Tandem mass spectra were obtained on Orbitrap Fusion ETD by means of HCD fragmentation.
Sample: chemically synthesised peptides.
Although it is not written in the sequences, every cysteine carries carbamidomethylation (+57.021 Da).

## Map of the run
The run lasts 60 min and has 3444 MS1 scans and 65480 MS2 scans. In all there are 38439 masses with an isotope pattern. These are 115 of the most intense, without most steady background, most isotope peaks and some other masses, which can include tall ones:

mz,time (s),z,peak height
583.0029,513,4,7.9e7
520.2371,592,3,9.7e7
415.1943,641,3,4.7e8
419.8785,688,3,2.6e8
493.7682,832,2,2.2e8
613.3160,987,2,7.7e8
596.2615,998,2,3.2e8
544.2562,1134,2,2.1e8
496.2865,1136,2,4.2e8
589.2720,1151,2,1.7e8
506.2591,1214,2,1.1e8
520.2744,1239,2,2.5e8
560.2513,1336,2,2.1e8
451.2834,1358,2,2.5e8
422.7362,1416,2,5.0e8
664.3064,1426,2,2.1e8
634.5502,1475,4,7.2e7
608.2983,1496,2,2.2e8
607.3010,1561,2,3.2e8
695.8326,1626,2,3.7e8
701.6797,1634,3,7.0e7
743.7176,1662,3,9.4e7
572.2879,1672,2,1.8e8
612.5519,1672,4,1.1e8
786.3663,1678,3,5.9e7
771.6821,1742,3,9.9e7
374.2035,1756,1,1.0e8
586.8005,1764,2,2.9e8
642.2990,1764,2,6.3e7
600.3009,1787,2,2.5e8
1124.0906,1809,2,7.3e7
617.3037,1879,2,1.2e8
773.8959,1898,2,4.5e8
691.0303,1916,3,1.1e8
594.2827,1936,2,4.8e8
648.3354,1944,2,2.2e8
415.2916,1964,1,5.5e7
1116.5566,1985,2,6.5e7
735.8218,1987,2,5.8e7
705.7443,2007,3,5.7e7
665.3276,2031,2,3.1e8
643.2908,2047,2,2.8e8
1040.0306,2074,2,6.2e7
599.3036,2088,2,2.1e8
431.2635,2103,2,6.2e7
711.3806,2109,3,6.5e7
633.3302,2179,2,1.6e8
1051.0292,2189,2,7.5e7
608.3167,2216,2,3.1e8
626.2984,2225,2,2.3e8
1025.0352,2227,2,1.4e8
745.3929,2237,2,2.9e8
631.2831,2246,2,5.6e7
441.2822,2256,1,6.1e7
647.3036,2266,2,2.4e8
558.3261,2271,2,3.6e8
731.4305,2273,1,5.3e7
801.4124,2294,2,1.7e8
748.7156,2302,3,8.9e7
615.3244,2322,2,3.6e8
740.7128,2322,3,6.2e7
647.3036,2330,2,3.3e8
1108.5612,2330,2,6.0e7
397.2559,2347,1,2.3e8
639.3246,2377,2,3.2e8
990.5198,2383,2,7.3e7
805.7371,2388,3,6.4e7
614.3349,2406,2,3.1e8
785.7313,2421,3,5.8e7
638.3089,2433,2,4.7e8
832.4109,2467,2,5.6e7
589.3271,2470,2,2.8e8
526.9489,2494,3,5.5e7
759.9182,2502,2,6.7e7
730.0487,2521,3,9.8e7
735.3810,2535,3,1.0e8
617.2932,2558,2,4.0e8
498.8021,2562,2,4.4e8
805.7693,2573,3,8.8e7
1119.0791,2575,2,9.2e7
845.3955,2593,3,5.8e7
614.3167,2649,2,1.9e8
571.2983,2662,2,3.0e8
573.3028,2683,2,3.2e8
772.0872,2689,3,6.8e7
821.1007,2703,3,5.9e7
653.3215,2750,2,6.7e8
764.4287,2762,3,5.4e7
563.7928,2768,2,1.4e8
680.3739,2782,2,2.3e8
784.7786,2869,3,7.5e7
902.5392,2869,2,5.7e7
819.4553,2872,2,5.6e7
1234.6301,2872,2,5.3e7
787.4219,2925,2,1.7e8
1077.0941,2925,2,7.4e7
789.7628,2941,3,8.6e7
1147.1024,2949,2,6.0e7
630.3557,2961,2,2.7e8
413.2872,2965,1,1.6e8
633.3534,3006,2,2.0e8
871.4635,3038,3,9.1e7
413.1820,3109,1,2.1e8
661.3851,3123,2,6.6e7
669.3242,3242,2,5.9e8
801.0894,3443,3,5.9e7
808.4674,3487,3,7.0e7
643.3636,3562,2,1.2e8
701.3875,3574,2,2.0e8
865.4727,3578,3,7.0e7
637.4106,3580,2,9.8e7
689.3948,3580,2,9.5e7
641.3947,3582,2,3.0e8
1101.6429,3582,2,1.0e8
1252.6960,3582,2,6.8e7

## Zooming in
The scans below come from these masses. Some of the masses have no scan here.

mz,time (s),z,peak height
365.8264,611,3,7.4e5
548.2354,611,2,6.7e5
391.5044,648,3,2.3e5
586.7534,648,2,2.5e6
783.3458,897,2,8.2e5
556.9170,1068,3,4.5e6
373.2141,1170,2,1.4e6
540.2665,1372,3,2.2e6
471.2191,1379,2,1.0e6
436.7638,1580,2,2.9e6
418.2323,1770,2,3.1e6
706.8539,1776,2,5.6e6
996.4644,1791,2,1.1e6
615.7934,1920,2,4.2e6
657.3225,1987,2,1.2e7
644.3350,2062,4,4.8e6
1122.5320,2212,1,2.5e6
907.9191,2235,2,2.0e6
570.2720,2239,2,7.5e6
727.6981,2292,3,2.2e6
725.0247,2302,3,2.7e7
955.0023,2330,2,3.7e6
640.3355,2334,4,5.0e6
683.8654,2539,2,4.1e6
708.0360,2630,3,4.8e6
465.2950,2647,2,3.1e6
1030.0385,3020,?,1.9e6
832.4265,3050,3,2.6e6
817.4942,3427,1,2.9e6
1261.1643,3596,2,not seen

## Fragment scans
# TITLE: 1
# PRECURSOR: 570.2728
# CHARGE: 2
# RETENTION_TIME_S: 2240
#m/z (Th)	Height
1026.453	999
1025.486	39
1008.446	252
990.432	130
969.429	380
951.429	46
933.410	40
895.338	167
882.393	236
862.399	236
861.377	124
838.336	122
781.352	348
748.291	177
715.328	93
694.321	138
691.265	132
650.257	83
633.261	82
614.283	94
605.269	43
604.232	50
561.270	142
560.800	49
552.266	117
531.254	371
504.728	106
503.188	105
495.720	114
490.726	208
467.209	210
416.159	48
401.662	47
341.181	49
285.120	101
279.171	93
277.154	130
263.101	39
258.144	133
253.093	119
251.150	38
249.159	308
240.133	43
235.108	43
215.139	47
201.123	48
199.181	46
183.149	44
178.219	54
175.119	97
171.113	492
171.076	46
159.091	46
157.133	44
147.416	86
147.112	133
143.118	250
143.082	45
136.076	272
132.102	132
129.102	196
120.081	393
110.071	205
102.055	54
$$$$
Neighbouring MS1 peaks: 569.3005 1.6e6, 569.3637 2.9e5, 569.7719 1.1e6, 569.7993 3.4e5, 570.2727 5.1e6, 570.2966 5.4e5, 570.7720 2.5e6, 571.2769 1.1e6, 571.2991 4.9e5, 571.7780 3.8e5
Interpretation: LGSTSYHDFL (0.99)
Ions assigned: 110.071 = imm H; 120.081 = imm F; 132.102 = y1+; 136.076 = imm Y; 143.118 = a2+; 171.113 = b2+; 235.108 = int. DF-CO; 240.133 = b3-H2O+; 253.093 = int. HD; 258.144 = b3+; 263.101 = int. DF; 279.171 = y2+; 341.181 = b4-H2O+; 416.159 = int. YHD; 495.720 = b9-H2O++; 503.188 = int. SYHD; 504.728 = b9++; 531.254 = y4+; 561.270 = precursor-H2O++; 694.321 = y5+; 781.352 = y6+; 861.377 = b8+; 882.393 = y7+; 951.429 = y8-H2O+; 969.429 = y8+; 990.432 = b9-H2O+; 1008.446 = b9+; 1026.453 = y9+

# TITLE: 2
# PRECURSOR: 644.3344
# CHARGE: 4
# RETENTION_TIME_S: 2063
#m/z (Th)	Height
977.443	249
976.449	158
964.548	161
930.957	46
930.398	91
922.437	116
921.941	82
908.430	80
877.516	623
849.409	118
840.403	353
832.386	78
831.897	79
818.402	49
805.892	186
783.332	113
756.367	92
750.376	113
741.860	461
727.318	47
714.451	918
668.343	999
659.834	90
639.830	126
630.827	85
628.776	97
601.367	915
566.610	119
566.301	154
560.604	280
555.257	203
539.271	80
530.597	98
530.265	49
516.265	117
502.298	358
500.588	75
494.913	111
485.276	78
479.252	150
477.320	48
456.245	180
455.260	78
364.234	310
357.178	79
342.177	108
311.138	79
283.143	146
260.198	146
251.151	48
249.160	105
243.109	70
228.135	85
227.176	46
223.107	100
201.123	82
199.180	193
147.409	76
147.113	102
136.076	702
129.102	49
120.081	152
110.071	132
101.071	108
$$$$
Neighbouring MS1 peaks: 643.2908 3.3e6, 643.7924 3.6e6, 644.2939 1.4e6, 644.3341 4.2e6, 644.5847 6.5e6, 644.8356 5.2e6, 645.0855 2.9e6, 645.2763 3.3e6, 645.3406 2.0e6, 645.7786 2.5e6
Interpretation: IIHINTTHNSFGM[+15.9949]QSYIVNQLK (0.99)
Ions assigned: 101.071 = imm Q; 110.071 = imm H; 120.081 = imm F; 129.102 = y1-H2O+; 136.076 = imm Y; 147.113 = y1+; 199.180 = a2+; 227.176 = b2+; 228.135 = int. IN; 243.109 = int. NQ; 251.151 = int. IH; 260.198 = y2+; 342.177 = int. VNQ; 364.234 = b3+; 455.260 = int. IVNQ; 477.320 = b4+; 485.276 = y4-NH3+; 494.913 = b13+++; 502.298 = y4+; 566.301 = b10++; 566.610 = b15+++; 601.367 = y5+; 630.827 = b11-H2O++; 639.830 = b11++; 659.834 = b12-NH3++; 668.343 = b12++; 714.451 = y6+; 741.860 = b13++; 805.892 = b14++; 840.403 = b15-H2O++; 849.409 = b15++; 877.516 = y7+; 921.941 = b16-H2O++; 922.437 = b16-NH3++; 964.548 = y8+

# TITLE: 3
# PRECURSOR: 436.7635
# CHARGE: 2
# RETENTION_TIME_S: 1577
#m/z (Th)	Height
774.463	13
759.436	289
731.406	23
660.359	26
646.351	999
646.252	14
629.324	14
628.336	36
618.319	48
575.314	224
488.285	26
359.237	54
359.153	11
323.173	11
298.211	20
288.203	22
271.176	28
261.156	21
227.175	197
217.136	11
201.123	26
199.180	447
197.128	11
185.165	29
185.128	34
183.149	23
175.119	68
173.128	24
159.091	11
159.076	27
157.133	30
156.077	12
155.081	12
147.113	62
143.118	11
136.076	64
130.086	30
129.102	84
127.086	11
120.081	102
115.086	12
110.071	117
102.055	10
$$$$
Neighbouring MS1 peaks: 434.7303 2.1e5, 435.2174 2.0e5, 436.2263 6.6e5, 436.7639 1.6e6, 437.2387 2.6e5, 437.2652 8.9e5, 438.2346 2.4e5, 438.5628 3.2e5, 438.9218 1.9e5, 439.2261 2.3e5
Interpretation: ILASEALR (0.99)
Ions assigned: 102.055 = imm E; 157.133 = int. LA-CO; 159.076 = int. AS; 175.119 = y1+; 185.128 = int. LA; 199.180 = a2+; 227.175 = b2+; 271.176 = y2-NH3+; 288.203 = y2+; 298.211 = b3+; 359.153 = int. ASEA; 359.237 = y3+; 488.285 = y4+; 575.314 = y5+; 628.336 = y6-H2O+; 629.324 = y6-NH3+; 646.351 = y6+; 759.436 = y7+

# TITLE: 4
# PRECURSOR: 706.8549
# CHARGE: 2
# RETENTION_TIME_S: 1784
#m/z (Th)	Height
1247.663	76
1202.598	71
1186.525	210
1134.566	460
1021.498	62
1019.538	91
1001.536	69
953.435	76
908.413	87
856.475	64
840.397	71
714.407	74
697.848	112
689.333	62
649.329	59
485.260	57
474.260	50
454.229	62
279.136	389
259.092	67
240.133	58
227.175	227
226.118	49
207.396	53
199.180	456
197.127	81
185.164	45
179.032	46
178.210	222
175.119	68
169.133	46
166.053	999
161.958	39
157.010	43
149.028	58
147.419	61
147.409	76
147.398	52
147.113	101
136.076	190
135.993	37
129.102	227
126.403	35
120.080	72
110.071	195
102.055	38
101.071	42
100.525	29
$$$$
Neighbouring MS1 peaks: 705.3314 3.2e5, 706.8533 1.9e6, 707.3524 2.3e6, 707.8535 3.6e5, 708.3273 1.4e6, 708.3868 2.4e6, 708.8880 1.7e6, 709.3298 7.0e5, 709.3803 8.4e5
Interpretation: ILEEKTAAYDIM[+15.9949] (0.99)
Ions assigned: 102.055 = imm E; 136.076 = imm Y; 166.053 = y1+; 199.180 = a2+; 227.175 = b2+; 259.092 = int. EE; 279.136 = y2+; 485.260 = b4+; 697.848 = precursor-H2O++; 714.407 = b6+; 856.475 = b8+; 1001.536 = b9-H2O+; 1019.538 = b9+; 1134.566 = b10+; 1186.525 = y10+

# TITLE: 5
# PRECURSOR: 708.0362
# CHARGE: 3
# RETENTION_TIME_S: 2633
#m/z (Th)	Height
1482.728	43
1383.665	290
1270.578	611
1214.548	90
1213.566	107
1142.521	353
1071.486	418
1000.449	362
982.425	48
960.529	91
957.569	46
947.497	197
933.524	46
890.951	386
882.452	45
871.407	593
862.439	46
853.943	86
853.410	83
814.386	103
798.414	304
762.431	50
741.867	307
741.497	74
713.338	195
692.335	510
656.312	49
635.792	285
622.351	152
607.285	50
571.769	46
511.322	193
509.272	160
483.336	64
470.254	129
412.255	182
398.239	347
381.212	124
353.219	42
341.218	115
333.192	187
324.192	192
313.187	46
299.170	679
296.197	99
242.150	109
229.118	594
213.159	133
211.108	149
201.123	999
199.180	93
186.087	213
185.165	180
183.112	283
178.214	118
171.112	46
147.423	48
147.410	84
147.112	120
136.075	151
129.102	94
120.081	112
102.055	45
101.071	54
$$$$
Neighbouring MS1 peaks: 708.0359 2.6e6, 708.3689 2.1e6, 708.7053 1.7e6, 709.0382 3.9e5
Interpretation: EVIGQLVLGAAAEGTGGEHWK (0.99)
Ions assigned: 101.071 = imm Q; 102.055 = a1+; 129.102 = y1-H2O+; 147.112 = y1+; 171.112 = int. IG; 185.165 = int. VI-CO; 186.087 = int. GQ; 201.123 = a2+; 211.108 = b2-H2O+; 213.159 = int. VI; 229.118 = b2+; 242.150 = int. QL; 299.170 = int. IGQ; 313.187 = int. LGAA; 324.192 = b3-H2O+; 333.192 = y2+; 341.218 = int. QLV; 381.212 = b4-H2O+; 398.239 = int. VIGQ; 412.255 = int. IGQL; 470.254 = y3+; 509.272 = b5-H2O+; 571.769 = y11++; 607.285 = y12++; 622.351 = b6-H2O+; 635.792 = y13++; 656.312 = y5+; 692.335 = y14++; 713.338 = y6+; 741.867 = y15++; 798.414 = y16++; 814.386 = y7+; 862.439 = y17++; 871.407 = y8+; 882.452 = y18-NH3++; 890.951 = y18++; 947.497 = y19++; 982.425 = y9-H2O+; 1000.449 = y9+; 1071.486 = y10+; 1142.521 = y11+; 1213.566 = y12+; 1270.578 = y13+; 1383.665 = y14+; 1482.728 = y15+

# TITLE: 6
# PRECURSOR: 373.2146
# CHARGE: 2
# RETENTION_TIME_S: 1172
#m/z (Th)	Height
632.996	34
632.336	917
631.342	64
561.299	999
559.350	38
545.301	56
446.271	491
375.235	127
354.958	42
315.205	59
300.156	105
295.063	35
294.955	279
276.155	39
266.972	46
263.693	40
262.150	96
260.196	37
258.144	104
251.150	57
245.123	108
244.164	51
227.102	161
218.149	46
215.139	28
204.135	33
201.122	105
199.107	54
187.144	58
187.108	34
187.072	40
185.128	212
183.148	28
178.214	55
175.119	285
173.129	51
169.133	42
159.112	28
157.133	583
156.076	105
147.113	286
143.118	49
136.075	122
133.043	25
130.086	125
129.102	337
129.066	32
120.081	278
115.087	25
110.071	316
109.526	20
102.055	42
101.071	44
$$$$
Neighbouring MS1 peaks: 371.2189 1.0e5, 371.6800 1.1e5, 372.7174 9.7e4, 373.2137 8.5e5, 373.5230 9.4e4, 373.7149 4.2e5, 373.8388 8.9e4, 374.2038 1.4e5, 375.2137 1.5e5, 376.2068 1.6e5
Interpretation: LADALSR (0.99)
Ions assigned: 157.133 = a2+; 173.129 = int. LS-CO; 175.119 = y1+; 185.128 = b2+; 187.072 = int. AD; 201.122 = int. LS; 245.123 = y2-NH3+; 262.150 = y2+; 300.156 = b3+; 375.235 = y3+; 446.271 = y4+; 561.299 = y5+; 632.336 = y6+

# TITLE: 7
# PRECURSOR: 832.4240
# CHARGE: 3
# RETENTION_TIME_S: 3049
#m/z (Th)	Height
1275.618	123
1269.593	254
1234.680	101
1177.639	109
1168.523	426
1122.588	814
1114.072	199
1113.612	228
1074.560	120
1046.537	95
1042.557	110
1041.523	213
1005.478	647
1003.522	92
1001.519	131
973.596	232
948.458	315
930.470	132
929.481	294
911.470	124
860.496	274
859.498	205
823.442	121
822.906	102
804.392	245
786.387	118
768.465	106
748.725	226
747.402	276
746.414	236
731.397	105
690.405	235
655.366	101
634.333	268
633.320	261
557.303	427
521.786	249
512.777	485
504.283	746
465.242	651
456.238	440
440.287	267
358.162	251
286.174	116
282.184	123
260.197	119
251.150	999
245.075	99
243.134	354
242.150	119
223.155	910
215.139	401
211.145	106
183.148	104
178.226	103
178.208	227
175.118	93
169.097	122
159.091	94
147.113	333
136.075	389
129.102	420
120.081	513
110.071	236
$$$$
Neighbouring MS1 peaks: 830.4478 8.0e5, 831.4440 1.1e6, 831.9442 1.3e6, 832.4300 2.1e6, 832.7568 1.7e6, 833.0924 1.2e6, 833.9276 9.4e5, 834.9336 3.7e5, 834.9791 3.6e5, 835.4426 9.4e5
Interpretation: CLKSPLETLALTYGSLDEEDLK (0.99)
Ions assigned: 129.102 = y1-H2O+; 136.075 = imm Y; 147.113 = y1+; 260.197 = y2+; 286.174 = int. TLA; 358.162 = int. LDE; 456.238 = b8-H2O++; 465.242 = b8++; 504.283 = y4+; 512.777 = b9-H2O++; 521.786 = b9++; 557.303 = b10++; 633.320 = y5+; 655.366 = b12-H2O++; 911.470 = b8-H2O+; 929.481 = b8+; 930.470 = y8-H2O+; 948.458 = y8+; 1005.478 = y9+; 1042.557 = b9+; 1113.612 = b10+; 1168.523 = y10+; 1269.593 = y11+

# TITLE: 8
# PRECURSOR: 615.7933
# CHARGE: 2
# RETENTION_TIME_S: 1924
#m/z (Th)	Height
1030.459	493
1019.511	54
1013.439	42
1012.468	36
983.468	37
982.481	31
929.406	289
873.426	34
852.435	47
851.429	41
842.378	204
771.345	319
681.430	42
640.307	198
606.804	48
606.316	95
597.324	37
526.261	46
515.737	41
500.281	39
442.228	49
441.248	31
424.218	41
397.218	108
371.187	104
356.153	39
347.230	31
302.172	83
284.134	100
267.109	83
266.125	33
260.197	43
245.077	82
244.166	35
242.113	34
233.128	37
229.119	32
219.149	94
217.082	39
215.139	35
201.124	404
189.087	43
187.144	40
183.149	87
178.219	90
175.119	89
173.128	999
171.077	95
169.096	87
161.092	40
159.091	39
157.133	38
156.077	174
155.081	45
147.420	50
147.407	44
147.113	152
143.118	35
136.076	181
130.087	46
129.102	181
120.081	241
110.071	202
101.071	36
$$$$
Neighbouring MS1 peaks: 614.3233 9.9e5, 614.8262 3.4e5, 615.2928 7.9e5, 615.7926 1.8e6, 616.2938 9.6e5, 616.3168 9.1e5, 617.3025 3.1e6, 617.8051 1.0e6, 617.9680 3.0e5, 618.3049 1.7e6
Interpretation: SITSAMNELQH (0.99)
Ions assigned: 101.071 = imm Q; 110.071 = imm H; 156.077 = y1+; 161.092 = int. TS-CO; 171.077 = int. TS-H2O; 173.128 = a2+; 187.144 = int. IT-CO; 189.087 = int. TS; 201.124 = b2+; 215.139 = int. IT; 266.125 = y2-H2O+; 267.109 = y2-NH3+; 284.134 = y2+; 302.172 = b3+; 371.187 = b4-H2O+; 397.218 = y3+; 442.228 = b5-H2O+; 515.737 = y9++; 526.261 = y4+; 640.307 = y5+; 771.345 = y6+; 842.378 = y7+; 929.406 = y8+; 1012.468 = y9-H2O+; 1013.439 = y9-NH3+; 1030.459 = y9+

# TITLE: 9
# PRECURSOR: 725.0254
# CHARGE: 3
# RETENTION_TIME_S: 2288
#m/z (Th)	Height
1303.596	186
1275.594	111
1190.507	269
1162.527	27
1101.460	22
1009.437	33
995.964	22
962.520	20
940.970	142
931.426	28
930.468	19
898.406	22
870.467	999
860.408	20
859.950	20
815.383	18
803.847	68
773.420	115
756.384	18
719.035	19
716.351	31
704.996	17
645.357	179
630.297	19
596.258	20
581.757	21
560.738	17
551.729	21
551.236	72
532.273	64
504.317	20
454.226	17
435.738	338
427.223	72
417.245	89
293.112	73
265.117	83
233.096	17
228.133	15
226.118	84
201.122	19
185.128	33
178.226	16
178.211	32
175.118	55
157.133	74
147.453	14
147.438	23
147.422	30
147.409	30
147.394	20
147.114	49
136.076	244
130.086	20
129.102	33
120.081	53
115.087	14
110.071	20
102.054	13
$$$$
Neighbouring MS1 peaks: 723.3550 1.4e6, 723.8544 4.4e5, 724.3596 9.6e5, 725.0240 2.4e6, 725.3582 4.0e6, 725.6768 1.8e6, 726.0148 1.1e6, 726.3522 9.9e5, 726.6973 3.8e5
Interpretation: YEYAREGYSALPQLDIER (0.90)
Ions assigned: 102.054 = imm E; 136.076 = imm Y; 157.133 = int. AL-CO; 175.118 = y1+; 185.128 = int. AL; 226.118 = int. PQ; 265.117 = a2+; 293.112 = b2+; 417.245 = y3+; 427.223 = y7-NH3++; 435.738 = y7++; 454.226 = int. PQLD; 532.273 = y4+; 551.236 = b9-H2O++; 551.729 = b9-NH3++; 645.357 = y5+; 756.384 = y6-NH3+; 773.420 = y6+; 870.467 = y7+; 940.970 = y16++; 1101.460 = b9-H2O+; 1162.527 = a10+; 1190.507 = b10+; 1275.594 = a11+; 1303.596 = b11+

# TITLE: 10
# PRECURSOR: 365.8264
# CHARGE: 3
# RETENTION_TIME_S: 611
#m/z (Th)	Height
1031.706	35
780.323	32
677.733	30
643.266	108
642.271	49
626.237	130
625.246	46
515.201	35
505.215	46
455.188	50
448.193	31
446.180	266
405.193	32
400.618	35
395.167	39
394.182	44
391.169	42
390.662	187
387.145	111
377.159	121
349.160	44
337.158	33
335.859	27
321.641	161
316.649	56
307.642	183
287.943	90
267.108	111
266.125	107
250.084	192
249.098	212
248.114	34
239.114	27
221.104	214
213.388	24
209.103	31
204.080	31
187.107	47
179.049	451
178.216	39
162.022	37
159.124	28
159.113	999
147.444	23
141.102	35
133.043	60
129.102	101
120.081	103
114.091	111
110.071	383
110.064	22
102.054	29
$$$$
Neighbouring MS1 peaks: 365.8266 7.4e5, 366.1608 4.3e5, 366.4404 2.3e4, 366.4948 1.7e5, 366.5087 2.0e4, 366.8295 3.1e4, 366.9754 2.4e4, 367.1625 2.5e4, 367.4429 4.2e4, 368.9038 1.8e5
Interpretation: SVEHQQHAC (0.99)
Ions assigned: 102.054 = imm E; 110.071 = imm H; 133.043 = imm C(cam); 159.113 = a2+; 179.049 = y1+; 187.107 = b2+; 209.103 = int. HA; 239.114 = int. EH-CO; 249.098 = int. EH-H2O; 250.084 = y2+; 266.125 = int. HQ; 267.108 = int. EH; 337.158 = int. QHA; 377.159 = int. EHQ-H2O; 387.145 = y3+; 390.662 = y6++; 391.169 = y6++ isotope; 394.182 = int. HQQ; 395.167 = int. EHQ; 446.180 = y7-H2O++; 455.188 = y7++; 515.201 = y4+; 626.237 = y5-NH3+; 643.266 = y5+; 780.323 = y6+

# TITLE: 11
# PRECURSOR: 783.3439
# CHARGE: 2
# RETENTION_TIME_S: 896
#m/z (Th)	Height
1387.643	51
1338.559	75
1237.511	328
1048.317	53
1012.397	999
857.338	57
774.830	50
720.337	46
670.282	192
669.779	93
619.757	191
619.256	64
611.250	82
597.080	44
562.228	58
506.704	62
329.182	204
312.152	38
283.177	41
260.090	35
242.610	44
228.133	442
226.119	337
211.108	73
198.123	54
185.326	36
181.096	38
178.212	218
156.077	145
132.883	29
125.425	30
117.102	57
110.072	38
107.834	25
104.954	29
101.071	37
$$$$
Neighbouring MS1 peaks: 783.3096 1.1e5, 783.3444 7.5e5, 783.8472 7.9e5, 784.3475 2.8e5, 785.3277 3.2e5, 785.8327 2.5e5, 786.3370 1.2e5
Interpretation: VQTPQPGTNDENEH (0.90)
Ions assigned: 101.071 = imm Q; 110.072 = imm H; 156.077 = y1+; 198.123 = int. PQ-CO; 211.108 = b2-NH3+; 226.119 = int. PQ; 228.133 = b2+; 312.152 = b3-NH3+; 329.182 = b3+; 506.704 = y9++; 562.228 = y10-NH3++; 619.256 = y11++; 669.779 = y12++; 774.830 = precursor-NH3++; 1012.397 = y9+; 1237.511 = y11+; 1338.559 = y12+

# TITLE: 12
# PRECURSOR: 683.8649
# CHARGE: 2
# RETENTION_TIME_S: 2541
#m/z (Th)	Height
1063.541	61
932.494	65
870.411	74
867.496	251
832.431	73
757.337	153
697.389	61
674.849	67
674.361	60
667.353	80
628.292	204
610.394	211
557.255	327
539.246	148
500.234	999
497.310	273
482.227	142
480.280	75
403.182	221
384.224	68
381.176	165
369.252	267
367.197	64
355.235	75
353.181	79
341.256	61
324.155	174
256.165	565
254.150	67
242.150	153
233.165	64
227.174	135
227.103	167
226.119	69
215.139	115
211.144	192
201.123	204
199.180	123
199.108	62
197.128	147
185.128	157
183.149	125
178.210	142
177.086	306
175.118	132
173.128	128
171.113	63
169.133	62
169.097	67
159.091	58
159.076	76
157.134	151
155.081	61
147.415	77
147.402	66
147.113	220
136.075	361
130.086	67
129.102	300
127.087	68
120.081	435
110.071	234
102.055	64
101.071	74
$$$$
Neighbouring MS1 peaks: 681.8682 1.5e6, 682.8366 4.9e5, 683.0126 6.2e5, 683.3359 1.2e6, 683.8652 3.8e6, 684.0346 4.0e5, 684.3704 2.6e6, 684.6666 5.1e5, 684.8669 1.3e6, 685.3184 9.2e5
Interpretation: AALLQIEAGPPESA (0.99)
Ions assigned: 101.071 = imm Q; 102.055 = imm E; 127.087 = int. GP-CO; 155.081 = int. GP; 157.134 = int. AL-CO; 159.076 = y2-H2O+; 177.086 = y2+; 185.128 = int. AL; 199.108 = int. PE-CO; 199.180 = int. LL-CO; 226.119 = int. AGP; 227.103 = int. PE; 227.174 = int. LL; 242.150 = int. LQ; 256.165 = b3+; 324.155 = int. PPE; 341.256 = a4+; 355.235 = int. LLQ; 369.252 = b4+; 381.176 = int. GPPE; 403.182 = y4+; 480.280 = b5-NH3+; 482.227 = y5-H2O+; 497.310 = b5+; 500.234 = y5+; 539.246 = y6-H2O+; 557.255 = y6+; 610.394 = b6+; 628.292 = y7+; 674.849 = precursor-H2O++; 757.337 = y8+; 867.496 = b9+; 870.411 = y9+

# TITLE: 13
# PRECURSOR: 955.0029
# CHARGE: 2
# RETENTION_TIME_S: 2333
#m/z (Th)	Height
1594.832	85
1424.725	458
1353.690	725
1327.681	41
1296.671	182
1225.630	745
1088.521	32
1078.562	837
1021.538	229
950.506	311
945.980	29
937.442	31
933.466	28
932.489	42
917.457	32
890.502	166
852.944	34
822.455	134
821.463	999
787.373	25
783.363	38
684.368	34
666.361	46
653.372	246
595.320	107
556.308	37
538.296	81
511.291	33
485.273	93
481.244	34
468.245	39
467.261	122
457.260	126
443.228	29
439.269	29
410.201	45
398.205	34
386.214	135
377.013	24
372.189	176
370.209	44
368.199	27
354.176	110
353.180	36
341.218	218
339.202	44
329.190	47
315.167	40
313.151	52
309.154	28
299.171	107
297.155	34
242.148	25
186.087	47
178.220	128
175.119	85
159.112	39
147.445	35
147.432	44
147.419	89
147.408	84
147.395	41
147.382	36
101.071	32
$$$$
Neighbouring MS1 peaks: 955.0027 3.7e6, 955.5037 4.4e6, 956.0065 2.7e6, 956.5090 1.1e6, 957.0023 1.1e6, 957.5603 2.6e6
Interpretation: SVQGLAGAFGAEPAPVAGPGR (0.99)
Ions assigned: 101.071 = imm Q; 159.112 = a2+; 175.119 = y1+; 186.087 = int. QG; 242.148 = int. GLA; 297.155 = b3-H2O+; 299.171 = int. QGL; 315.167 = b3+; 329.190 = y3+; 339.202 = int. APVA; 354.176 = b4-H2O+; 368.199 = y4-H2O+; 370.209 = int. QGLA; 372.189 = b4+; 386.214 = y4+; 467.261 = b5-H2O+; 468.245 = b5-NH3+; 485.273 = b5+; 538.296 = b6-H2O+; 556.308 = b6+; 595.320 = b7-H2O+; 653.372 = y7+; 666.361 = b8-H2O+; 684.368 = b8+; 821.463 = y9+; 822.455 = y9+ isotope; 852.944 = y19-H2O++; 932.489 = y10-H2O+; 950.506 = y10+; 1021.538 = y11+; 1078.562 = y12+; 1225.630 = y13+; 1296.671 = y14+; 1353.690 = b15+; 1424.725 = y16+; 1594.832 = y18+

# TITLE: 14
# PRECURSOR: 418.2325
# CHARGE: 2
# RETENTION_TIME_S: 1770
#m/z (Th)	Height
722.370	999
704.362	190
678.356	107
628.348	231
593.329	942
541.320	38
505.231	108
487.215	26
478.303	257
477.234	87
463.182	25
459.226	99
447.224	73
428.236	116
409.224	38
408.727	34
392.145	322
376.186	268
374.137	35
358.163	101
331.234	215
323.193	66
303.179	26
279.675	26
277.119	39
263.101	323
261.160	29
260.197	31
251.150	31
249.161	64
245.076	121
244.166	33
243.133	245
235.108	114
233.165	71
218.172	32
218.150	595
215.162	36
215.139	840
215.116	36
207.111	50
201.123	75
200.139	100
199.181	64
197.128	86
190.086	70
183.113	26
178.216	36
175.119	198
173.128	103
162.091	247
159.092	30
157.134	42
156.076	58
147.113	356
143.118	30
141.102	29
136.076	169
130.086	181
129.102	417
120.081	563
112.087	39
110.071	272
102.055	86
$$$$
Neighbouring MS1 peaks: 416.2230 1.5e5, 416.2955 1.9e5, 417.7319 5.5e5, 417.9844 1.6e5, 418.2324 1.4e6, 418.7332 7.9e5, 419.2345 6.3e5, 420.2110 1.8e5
Interpretation: LEDFIAK (0.99)
Ions assigned: 102.055 = imm E; 120.081 = imm F; 129.102 = y1-H2O+; 130.086 = y1-NH3+; 147.113 = y1+; 200.139 = y2-H2O+; 201.123 = y2-NH3+; 215.139 = a2+; 218.150 = y2+; 233.165 = int. FI-CO; 235.108 = int. DF-CO; 243.133 = b2+; 245.076 = int. ED; 261.160 = int. FI; 263.101 = int. DF; 331.234 = y3+; 358.163 = b3+; 374.137 = int. EDF-H2O; 376.186 = int. DFI; 392.145 = int. EDF; 409.224 = precursor-H2O++; 447.224 = int. DFIA; 477.234 = a4+; 478.303 = y4+; 487.215 = b4-H2O+; 505.231 = b4+; 593.329 = y5+; 704.362 = y6-H2O+; 722.370 = y6+

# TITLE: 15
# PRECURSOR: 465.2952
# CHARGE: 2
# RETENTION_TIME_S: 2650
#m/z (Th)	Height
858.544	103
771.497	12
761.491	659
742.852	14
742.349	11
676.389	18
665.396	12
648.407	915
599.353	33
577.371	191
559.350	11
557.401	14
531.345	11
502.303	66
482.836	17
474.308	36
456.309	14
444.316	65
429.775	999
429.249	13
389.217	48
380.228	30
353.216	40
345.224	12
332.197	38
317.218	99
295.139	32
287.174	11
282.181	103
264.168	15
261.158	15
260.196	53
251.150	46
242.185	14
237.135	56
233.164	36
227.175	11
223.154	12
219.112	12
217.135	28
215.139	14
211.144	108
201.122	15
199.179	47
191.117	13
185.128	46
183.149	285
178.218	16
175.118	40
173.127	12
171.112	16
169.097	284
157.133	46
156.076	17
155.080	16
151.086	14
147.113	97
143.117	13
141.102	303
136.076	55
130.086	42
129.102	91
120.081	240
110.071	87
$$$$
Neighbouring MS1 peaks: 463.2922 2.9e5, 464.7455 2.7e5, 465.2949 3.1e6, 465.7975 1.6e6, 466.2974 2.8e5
Interpretation: APIAFLGLK (0.99)
Ions assigned: 120.081 = imm F; 129.102 = y1-H2O+; 130.086 = y1-NH3+; 141.102 = a2+; 143.117 = int. LG-CO; 147.113 = y1+; 151.086 = b2-H2O+; 157.133 = int. IA-CO; 169.097 = b2+; 171.112 = int. LG; 183.149 = int. PI-CO; 185.128 = int. IA; 191.117 = int. AF-CO; 211.144 = int. PI; 219.112 = int. AF; 233.164 = int. FL-CO; 242.185 = y2-H2O+; 260.196 = y2+; 261.158 = int. FL; 264.168 = b3-H2O+; 282.181 = b3+; 317.218 = y3+; 332.197 = int. IAF; 353.216 = b4+; 389.217 = int. AFLG; 429.249 = int. PIAF; 429.775 = y8++; 577.371 = y5+; 599.353 = int. PIAFLG; 648.407 = y6+; 761.491 = y7+; 858.544 = y8+

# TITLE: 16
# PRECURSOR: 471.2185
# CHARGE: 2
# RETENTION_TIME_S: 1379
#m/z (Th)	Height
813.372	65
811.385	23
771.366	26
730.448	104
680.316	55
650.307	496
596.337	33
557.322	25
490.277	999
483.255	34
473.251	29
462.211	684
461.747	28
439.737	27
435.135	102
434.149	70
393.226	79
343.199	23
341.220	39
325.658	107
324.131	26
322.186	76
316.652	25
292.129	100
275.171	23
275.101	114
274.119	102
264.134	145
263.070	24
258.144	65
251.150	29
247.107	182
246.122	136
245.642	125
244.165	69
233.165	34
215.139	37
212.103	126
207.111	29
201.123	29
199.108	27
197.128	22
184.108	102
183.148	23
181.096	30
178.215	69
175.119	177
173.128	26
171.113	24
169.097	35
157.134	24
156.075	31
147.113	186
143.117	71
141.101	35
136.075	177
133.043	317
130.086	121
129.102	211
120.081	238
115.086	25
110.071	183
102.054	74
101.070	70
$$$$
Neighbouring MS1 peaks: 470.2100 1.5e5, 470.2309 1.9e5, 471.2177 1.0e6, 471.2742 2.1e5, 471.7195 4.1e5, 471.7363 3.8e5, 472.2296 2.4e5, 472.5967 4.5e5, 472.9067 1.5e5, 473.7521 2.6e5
Interpretation: QYCPAFR (0.99)
Ions assigned: 101.070 = a1+; 120.081 = imm F; 133.043 = imm C(cam); 136.075 = imm Y; 141.101 = int. PA-CO; 169.097 = int. PA; 175.119 = y1+; 245.642 = y4++; 264.134 = a2+; 274.119 = b2-H2O+; 275.101 = b2-NH3+; 292.129 = b2+; 322.186 = y2+; 325.658 = y5++; 393.226 = y3+; 434.149 = b3-H2O+; 435.135 = b3-NH3+; 462.211 = precursor-H2O++; 473.251 = y4-NH3+; 490.277 = y4+; 650.307 = y5+; 813.372 = y6+

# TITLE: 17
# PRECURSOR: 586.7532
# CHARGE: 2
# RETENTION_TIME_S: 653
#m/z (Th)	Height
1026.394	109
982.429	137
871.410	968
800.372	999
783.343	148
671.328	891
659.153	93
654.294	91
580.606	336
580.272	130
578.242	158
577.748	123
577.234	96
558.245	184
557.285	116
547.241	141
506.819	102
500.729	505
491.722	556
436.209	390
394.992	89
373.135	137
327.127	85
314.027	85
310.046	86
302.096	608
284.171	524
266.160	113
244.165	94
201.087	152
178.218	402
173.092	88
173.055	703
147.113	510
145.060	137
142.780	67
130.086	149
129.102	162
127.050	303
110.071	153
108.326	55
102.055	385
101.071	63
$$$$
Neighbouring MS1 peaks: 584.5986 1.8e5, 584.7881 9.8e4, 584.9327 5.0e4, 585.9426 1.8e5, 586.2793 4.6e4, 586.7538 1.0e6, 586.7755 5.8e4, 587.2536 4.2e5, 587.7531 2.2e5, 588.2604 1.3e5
Interpretation: GDEAENCIHK (0.99)
Ions assigned: 102.055 = imm E; 110.071 = imm H; 129.102 = y1-H2O+; 130.086 = y1-NH3+; 145.060 = a2+; 147.113 = y1+; 173.055 = b2+; 173.092 = int. EA-CO; 201.087 = int. EA; 266.160 = y2-H2O+; 284.171 = y2+; 302.096 = b3+; 373.135 = b4+; 436.209 = y7++; 491.722 = y8-H2O++; 500.729 = y8++; 557.285 = y4+; 558.245 = y9++; 577.748 = precursor-H2O++; 578.242 = precursor-NH3++; 671.328 = y5+; 783.343 = y6-NH3+; 800.372 = y6+; 871.410 = y7+; 1026.394 = b9+

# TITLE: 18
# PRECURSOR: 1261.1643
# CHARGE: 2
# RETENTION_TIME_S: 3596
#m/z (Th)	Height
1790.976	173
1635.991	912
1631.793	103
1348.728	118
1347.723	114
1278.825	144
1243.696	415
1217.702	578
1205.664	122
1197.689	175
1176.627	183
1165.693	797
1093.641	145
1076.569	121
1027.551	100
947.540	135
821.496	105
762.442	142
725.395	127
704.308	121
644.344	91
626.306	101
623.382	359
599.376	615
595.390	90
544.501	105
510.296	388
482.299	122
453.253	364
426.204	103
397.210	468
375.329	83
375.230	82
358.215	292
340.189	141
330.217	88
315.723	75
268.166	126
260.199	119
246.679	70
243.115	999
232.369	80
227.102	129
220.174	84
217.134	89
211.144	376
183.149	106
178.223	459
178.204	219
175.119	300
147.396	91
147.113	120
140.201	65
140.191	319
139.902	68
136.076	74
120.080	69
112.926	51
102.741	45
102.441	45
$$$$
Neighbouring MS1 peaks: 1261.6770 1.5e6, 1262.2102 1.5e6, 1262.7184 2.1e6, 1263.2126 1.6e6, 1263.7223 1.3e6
Interpretation: PGIELLQEFFSALEANYPEILK (0.99)
Ions assigned: 120.080 = imm F; 136.076 = imm Y; 147.113 = y1+; 260.199 = y2+; 268.166 = b3+; 340.189 = int. PEI; 397.210 = b4+; 482.299 = a5+; 510.296 = b5+; 595.390 = a6+; 599.376 = y5+; 623.382 = b6+; 762.442 = y6+; 1027.551 = b9+; 1076.569 = y9+; 1347.723 = y12+; 1348.728 = y12+ isotope

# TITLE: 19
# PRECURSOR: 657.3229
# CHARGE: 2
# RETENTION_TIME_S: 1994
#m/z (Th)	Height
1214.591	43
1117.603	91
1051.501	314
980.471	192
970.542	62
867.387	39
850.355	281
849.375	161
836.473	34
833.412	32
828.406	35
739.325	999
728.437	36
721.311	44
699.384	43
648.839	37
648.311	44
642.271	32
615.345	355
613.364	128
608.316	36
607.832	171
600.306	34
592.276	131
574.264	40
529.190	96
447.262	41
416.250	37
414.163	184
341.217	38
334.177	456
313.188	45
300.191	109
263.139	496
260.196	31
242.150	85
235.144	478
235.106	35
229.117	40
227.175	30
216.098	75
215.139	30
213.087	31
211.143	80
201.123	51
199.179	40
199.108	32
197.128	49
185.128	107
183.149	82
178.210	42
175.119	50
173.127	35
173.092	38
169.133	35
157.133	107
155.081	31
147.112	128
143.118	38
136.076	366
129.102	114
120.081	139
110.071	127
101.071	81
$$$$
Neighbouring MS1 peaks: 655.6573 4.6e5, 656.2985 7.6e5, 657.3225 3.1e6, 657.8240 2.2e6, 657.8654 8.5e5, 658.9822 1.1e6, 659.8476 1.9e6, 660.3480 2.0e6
Interpretation: VYALQPLDHEE (0.99)
Ions assigned: 101.071 = imm Q; 110.071 = imm H; 136.076 = imm Y; 157.133 = int. AL-CO; 183.149 = int. PL-CO; 185.128 = int. AL; 201.123 = int. LD-CO; 211.143 = int. PL; 229.117 = int. LD; 235.106 = int. YA; 235.144 = a2+; 242.150 = int. LQ; 263.139 = b2+; 313.188 = int. ALQ; 334.177 = b3+; 414.163 = y3+; 447.262 = b4+; 529.190 = y4+; 592.276 = int. PLDHE; 642.271 = y5+; 721.311 = y6-H2O+; 739.325 = y6+; 849.375 = y7-H2O+; 850.355 = y7-NH3+; 867.387 = y7+; 980.471 = y8+; 1051.501 = y9+

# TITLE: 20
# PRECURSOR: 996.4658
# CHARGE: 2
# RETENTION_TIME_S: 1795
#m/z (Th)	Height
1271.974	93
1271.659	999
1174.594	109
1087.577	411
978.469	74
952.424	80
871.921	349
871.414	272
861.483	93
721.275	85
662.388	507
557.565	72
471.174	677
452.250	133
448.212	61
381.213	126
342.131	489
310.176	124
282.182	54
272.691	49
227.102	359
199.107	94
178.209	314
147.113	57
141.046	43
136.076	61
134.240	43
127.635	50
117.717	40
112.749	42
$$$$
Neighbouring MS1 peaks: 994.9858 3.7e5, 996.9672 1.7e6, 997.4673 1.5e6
Interpretation: YSPEDEPSPEAQPIAAYK (0.99)
Ions assigned: 136.076 = imm Y; 147.113 = y1+; 199.107 = int. PE-CO; 227.102 = int. PE; 282.182 = int. PIA; 310.176 = y2+; 342.131 = int. PED; 381.213 = y3+; 452.250 = y4+; 471.174 = int. PEDE; 662.388 = y6+; 861.483 = y8+; 871.414 = y16++; 871.921 = y16++ isotope; 1087.577 = y10+; 1271.659 = y12+

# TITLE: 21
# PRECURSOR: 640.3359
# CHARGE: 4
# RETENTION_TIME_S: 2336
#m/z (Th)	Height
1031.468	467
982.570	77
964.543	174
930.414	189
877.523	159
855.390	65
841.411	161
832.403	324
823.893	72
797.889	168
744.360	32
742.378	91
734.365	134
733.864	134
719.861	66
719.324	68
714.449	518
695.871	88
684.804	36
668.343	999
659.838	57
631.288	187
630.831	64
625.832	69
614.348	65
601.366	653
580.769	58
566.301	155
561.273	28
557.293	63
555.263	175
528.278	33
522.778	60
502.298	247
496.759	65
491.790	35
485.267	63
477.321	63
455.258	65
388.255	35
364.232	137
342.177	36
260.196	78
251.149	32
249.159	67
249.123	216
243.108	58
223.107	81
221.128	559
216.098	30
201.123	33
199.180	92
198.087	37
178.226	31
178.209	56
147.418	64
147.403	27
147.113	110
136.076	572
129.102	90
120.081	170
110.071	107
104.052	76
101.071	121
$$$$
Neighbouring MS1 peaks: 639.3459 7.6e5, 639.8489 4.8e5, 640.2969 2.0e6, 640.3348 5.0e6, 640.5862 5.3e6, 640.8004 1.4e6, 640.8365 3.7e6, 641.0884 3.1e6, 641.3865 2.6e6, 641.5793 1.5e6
Relative to scan 2, this peptide measures about 15.99 Da lighter. Recurring here: that scan's b12++, y1+, y2+, y4+, y5+, y6+, y7+ and y8+. Shifted by that mass, divided by the ion's charge: scan 2's b13++ to 733.864, b14++ to 797.889, b15++ to 841.411, b15+++ to 561.273.
Interpretation: IIHINTTHNSFGMQSYIVNQLK (0.99)
Ions assigned: 101.071 = imm Q; 104.052 = imm M; 110.071 = imm H; 120.081 = imm F; 129.102 = y1-H2O+; 136.076 = imm Y; 147.113 = y1+; 198.087 = int. NT-H2O; 199.180 = a2+; 216.098 = int. NT; 243.108 = int. NQ; 251.149 = int. IH; 260.196 = y2+; 342.177 = int. VNQ; 364.232 = b3+; 388.255 = y3+; 455.258 = int. IVNQ; 477.321 = b4+; 485.267 = y4-NH3+; 502.298 = y4+; 522.778 = b9++; 557.293 = b10-H2O++; 561.273 = b15+++; 566.301 = b10++; 601.366 = y5+; 630.831 = b11-H2O++; 659.838 = b12-NH3++; 668.343 = b12++; 714.449 = y6+; 733.864 = b13++; 734.365 = b13++ isotope; 797.889 = b14++; 832.403 = b15-H2O++; 841.411 = b15++; 877.523 = y7+; 964.543 = y8+

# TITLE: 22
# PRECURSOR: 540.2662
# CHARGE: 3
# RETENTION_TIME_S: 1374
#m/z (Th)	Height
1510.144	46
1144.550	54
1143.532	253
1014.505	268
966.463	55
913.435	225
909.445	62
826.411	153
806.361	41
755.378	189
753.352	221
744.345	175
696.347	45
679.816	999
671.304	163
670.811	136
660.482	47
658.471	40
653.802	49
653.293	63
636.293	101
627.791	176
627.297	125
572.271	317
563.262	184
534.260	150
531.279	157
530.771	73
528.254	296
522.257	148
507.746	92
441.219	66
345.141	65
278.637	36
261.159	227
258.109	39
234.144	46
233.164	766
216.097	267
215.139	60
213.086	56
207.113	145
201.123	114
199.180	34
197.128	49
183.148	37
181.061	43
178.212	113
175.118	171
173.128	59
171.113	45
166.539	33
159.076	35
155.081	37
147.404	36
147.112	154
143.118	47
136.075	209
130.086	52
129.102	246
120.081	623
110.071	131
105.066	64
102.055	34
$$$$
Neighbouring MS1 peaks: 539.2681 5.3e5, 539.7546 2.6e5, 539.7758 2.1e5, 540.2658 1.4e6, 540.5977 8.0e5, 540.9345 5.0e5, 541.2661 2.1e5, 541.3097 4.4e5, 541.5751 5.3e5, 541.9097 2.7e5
Interpretation: LFSQETSANISHER (0.99)
Ions assigned: 102.055 = imm E; 110.071 = imm H; 120.081 = imm F; 159.076 = int. SA; 173.128 = int. IS-CO; 175.118 = y1+; 201.123 = int. IS; 216.097 = int. SQ; 233.164 = a2+; 258.109 = int. QE; 261.159 = b2+; 345.141 = int. SQE; 441.219 = y3+; 507.746 = y9++; 528.254 = y4+; 534.260 = precursor-H2O+++; 563.262 = y10-H2O++; 572.271 = y10++; 627.297 = y11-H2O++; 627.791 = y11-NH3++; 636.293 = y11++; 670.811 = y12-H2O++; 671.304 = y12-NH3++; 679.816 = y12++; 744.345 = y13-H2O++; 753.352 = y13++; 755.378 = y6+; 826.411 = y7+; 913.435 = y8+; 1014.505 = y9+; 1143.532 = y10+; 1144.550 = y10+ isotope

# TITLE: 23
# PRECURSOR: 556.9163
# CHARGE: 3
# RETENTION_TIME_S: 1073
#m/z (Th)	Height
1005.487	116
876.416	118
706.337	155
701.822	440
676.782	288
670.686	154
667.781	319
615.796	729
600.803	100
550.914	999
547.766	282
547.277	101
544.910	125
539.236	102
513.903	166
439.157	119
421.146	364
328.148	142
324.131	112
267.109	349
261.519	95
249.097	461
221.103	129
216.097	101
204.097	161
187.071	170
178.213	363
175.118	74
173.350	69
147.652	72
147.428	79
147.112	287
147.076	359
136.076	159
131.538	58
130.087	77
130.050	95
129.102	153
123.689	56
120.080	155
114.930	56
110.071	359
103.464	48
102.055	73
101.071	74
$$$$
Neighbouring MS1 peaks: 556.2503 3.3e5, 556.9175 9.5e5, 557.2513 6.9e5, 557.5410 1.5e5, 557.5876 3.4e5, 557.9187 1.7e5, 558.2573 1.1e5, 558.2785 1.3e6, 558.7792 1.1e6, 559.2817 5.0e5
Interpretation: EHGDPQEGLHDHLGQ (0.99)
Ions assigned: 101.071 = imm Q; 102.055 = a1+; 110.071 = imm H; 130.050 = y1-NH3+; 147.076 = y1+; 187.071 = y2-NH3+; 204.097 = y2+; 249.097 = b2-H2O+; 267.109 = b2+; 324.131 = b3+; 421.146 = b4-H2O+; 439.157 = b4+; 513.903 = y14+++; 550.914 = precursor-H2O+++; 615.796 = y11++; 667.781 = b12-H2O++; 676.782 = b12++; 701.822 = y13++

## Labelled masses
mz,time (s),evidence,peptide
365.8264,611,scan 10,SVEHQQHAC
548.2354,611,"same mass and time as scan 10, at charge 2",SVEHQQHAC
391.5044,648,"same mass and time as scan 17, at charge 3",GDEAENCIHK
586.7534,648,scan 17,GDEAENCIHK
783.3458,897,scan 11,VQTPQPGTNDENEH
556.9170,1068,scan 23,EHGDPQEGLHDHLGQ
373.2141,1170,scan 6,LADALSR
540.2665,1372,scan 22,LFSQETSANISHER
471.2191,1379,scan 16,QYCPAFR
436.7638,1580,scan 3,ILASEALR
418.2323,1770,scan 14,LEDFIAK
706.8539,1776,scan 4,ILEEKTAAYDIM[+15.9949]
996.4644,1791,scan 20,YSPEDEPSPEAQPIAAYK
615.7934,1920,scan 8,SITSAMNELQH
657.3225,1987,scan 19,VYALQPLDHEE
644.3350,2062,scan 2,IIHINTTHNSFGM[+15.9949]QSYIVNQLK
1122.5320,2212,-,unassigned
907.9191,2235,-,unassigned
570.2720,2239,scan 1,LGSTSYHDFL
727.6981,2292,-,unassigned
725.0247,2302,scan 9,YEYAREGYSALPQLDIER
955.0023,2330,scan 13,SVQGLAGAFGAEPAPVAGPGR
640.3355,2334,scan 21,IIHINTTHNSFGMQSYIVNQLK
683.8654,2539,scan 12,AALLQIEAGPPESA
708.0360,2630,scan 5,EVIGQLVLGAAAEGTGGEHWK
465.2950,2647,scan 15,APIAFLGLK
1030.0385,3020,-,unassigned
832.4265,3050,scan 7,CLKSPLETLALTYGSLDEEDLK
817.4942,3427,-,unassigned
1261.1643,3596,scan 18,PGIELLQEFFSALEANYPEILK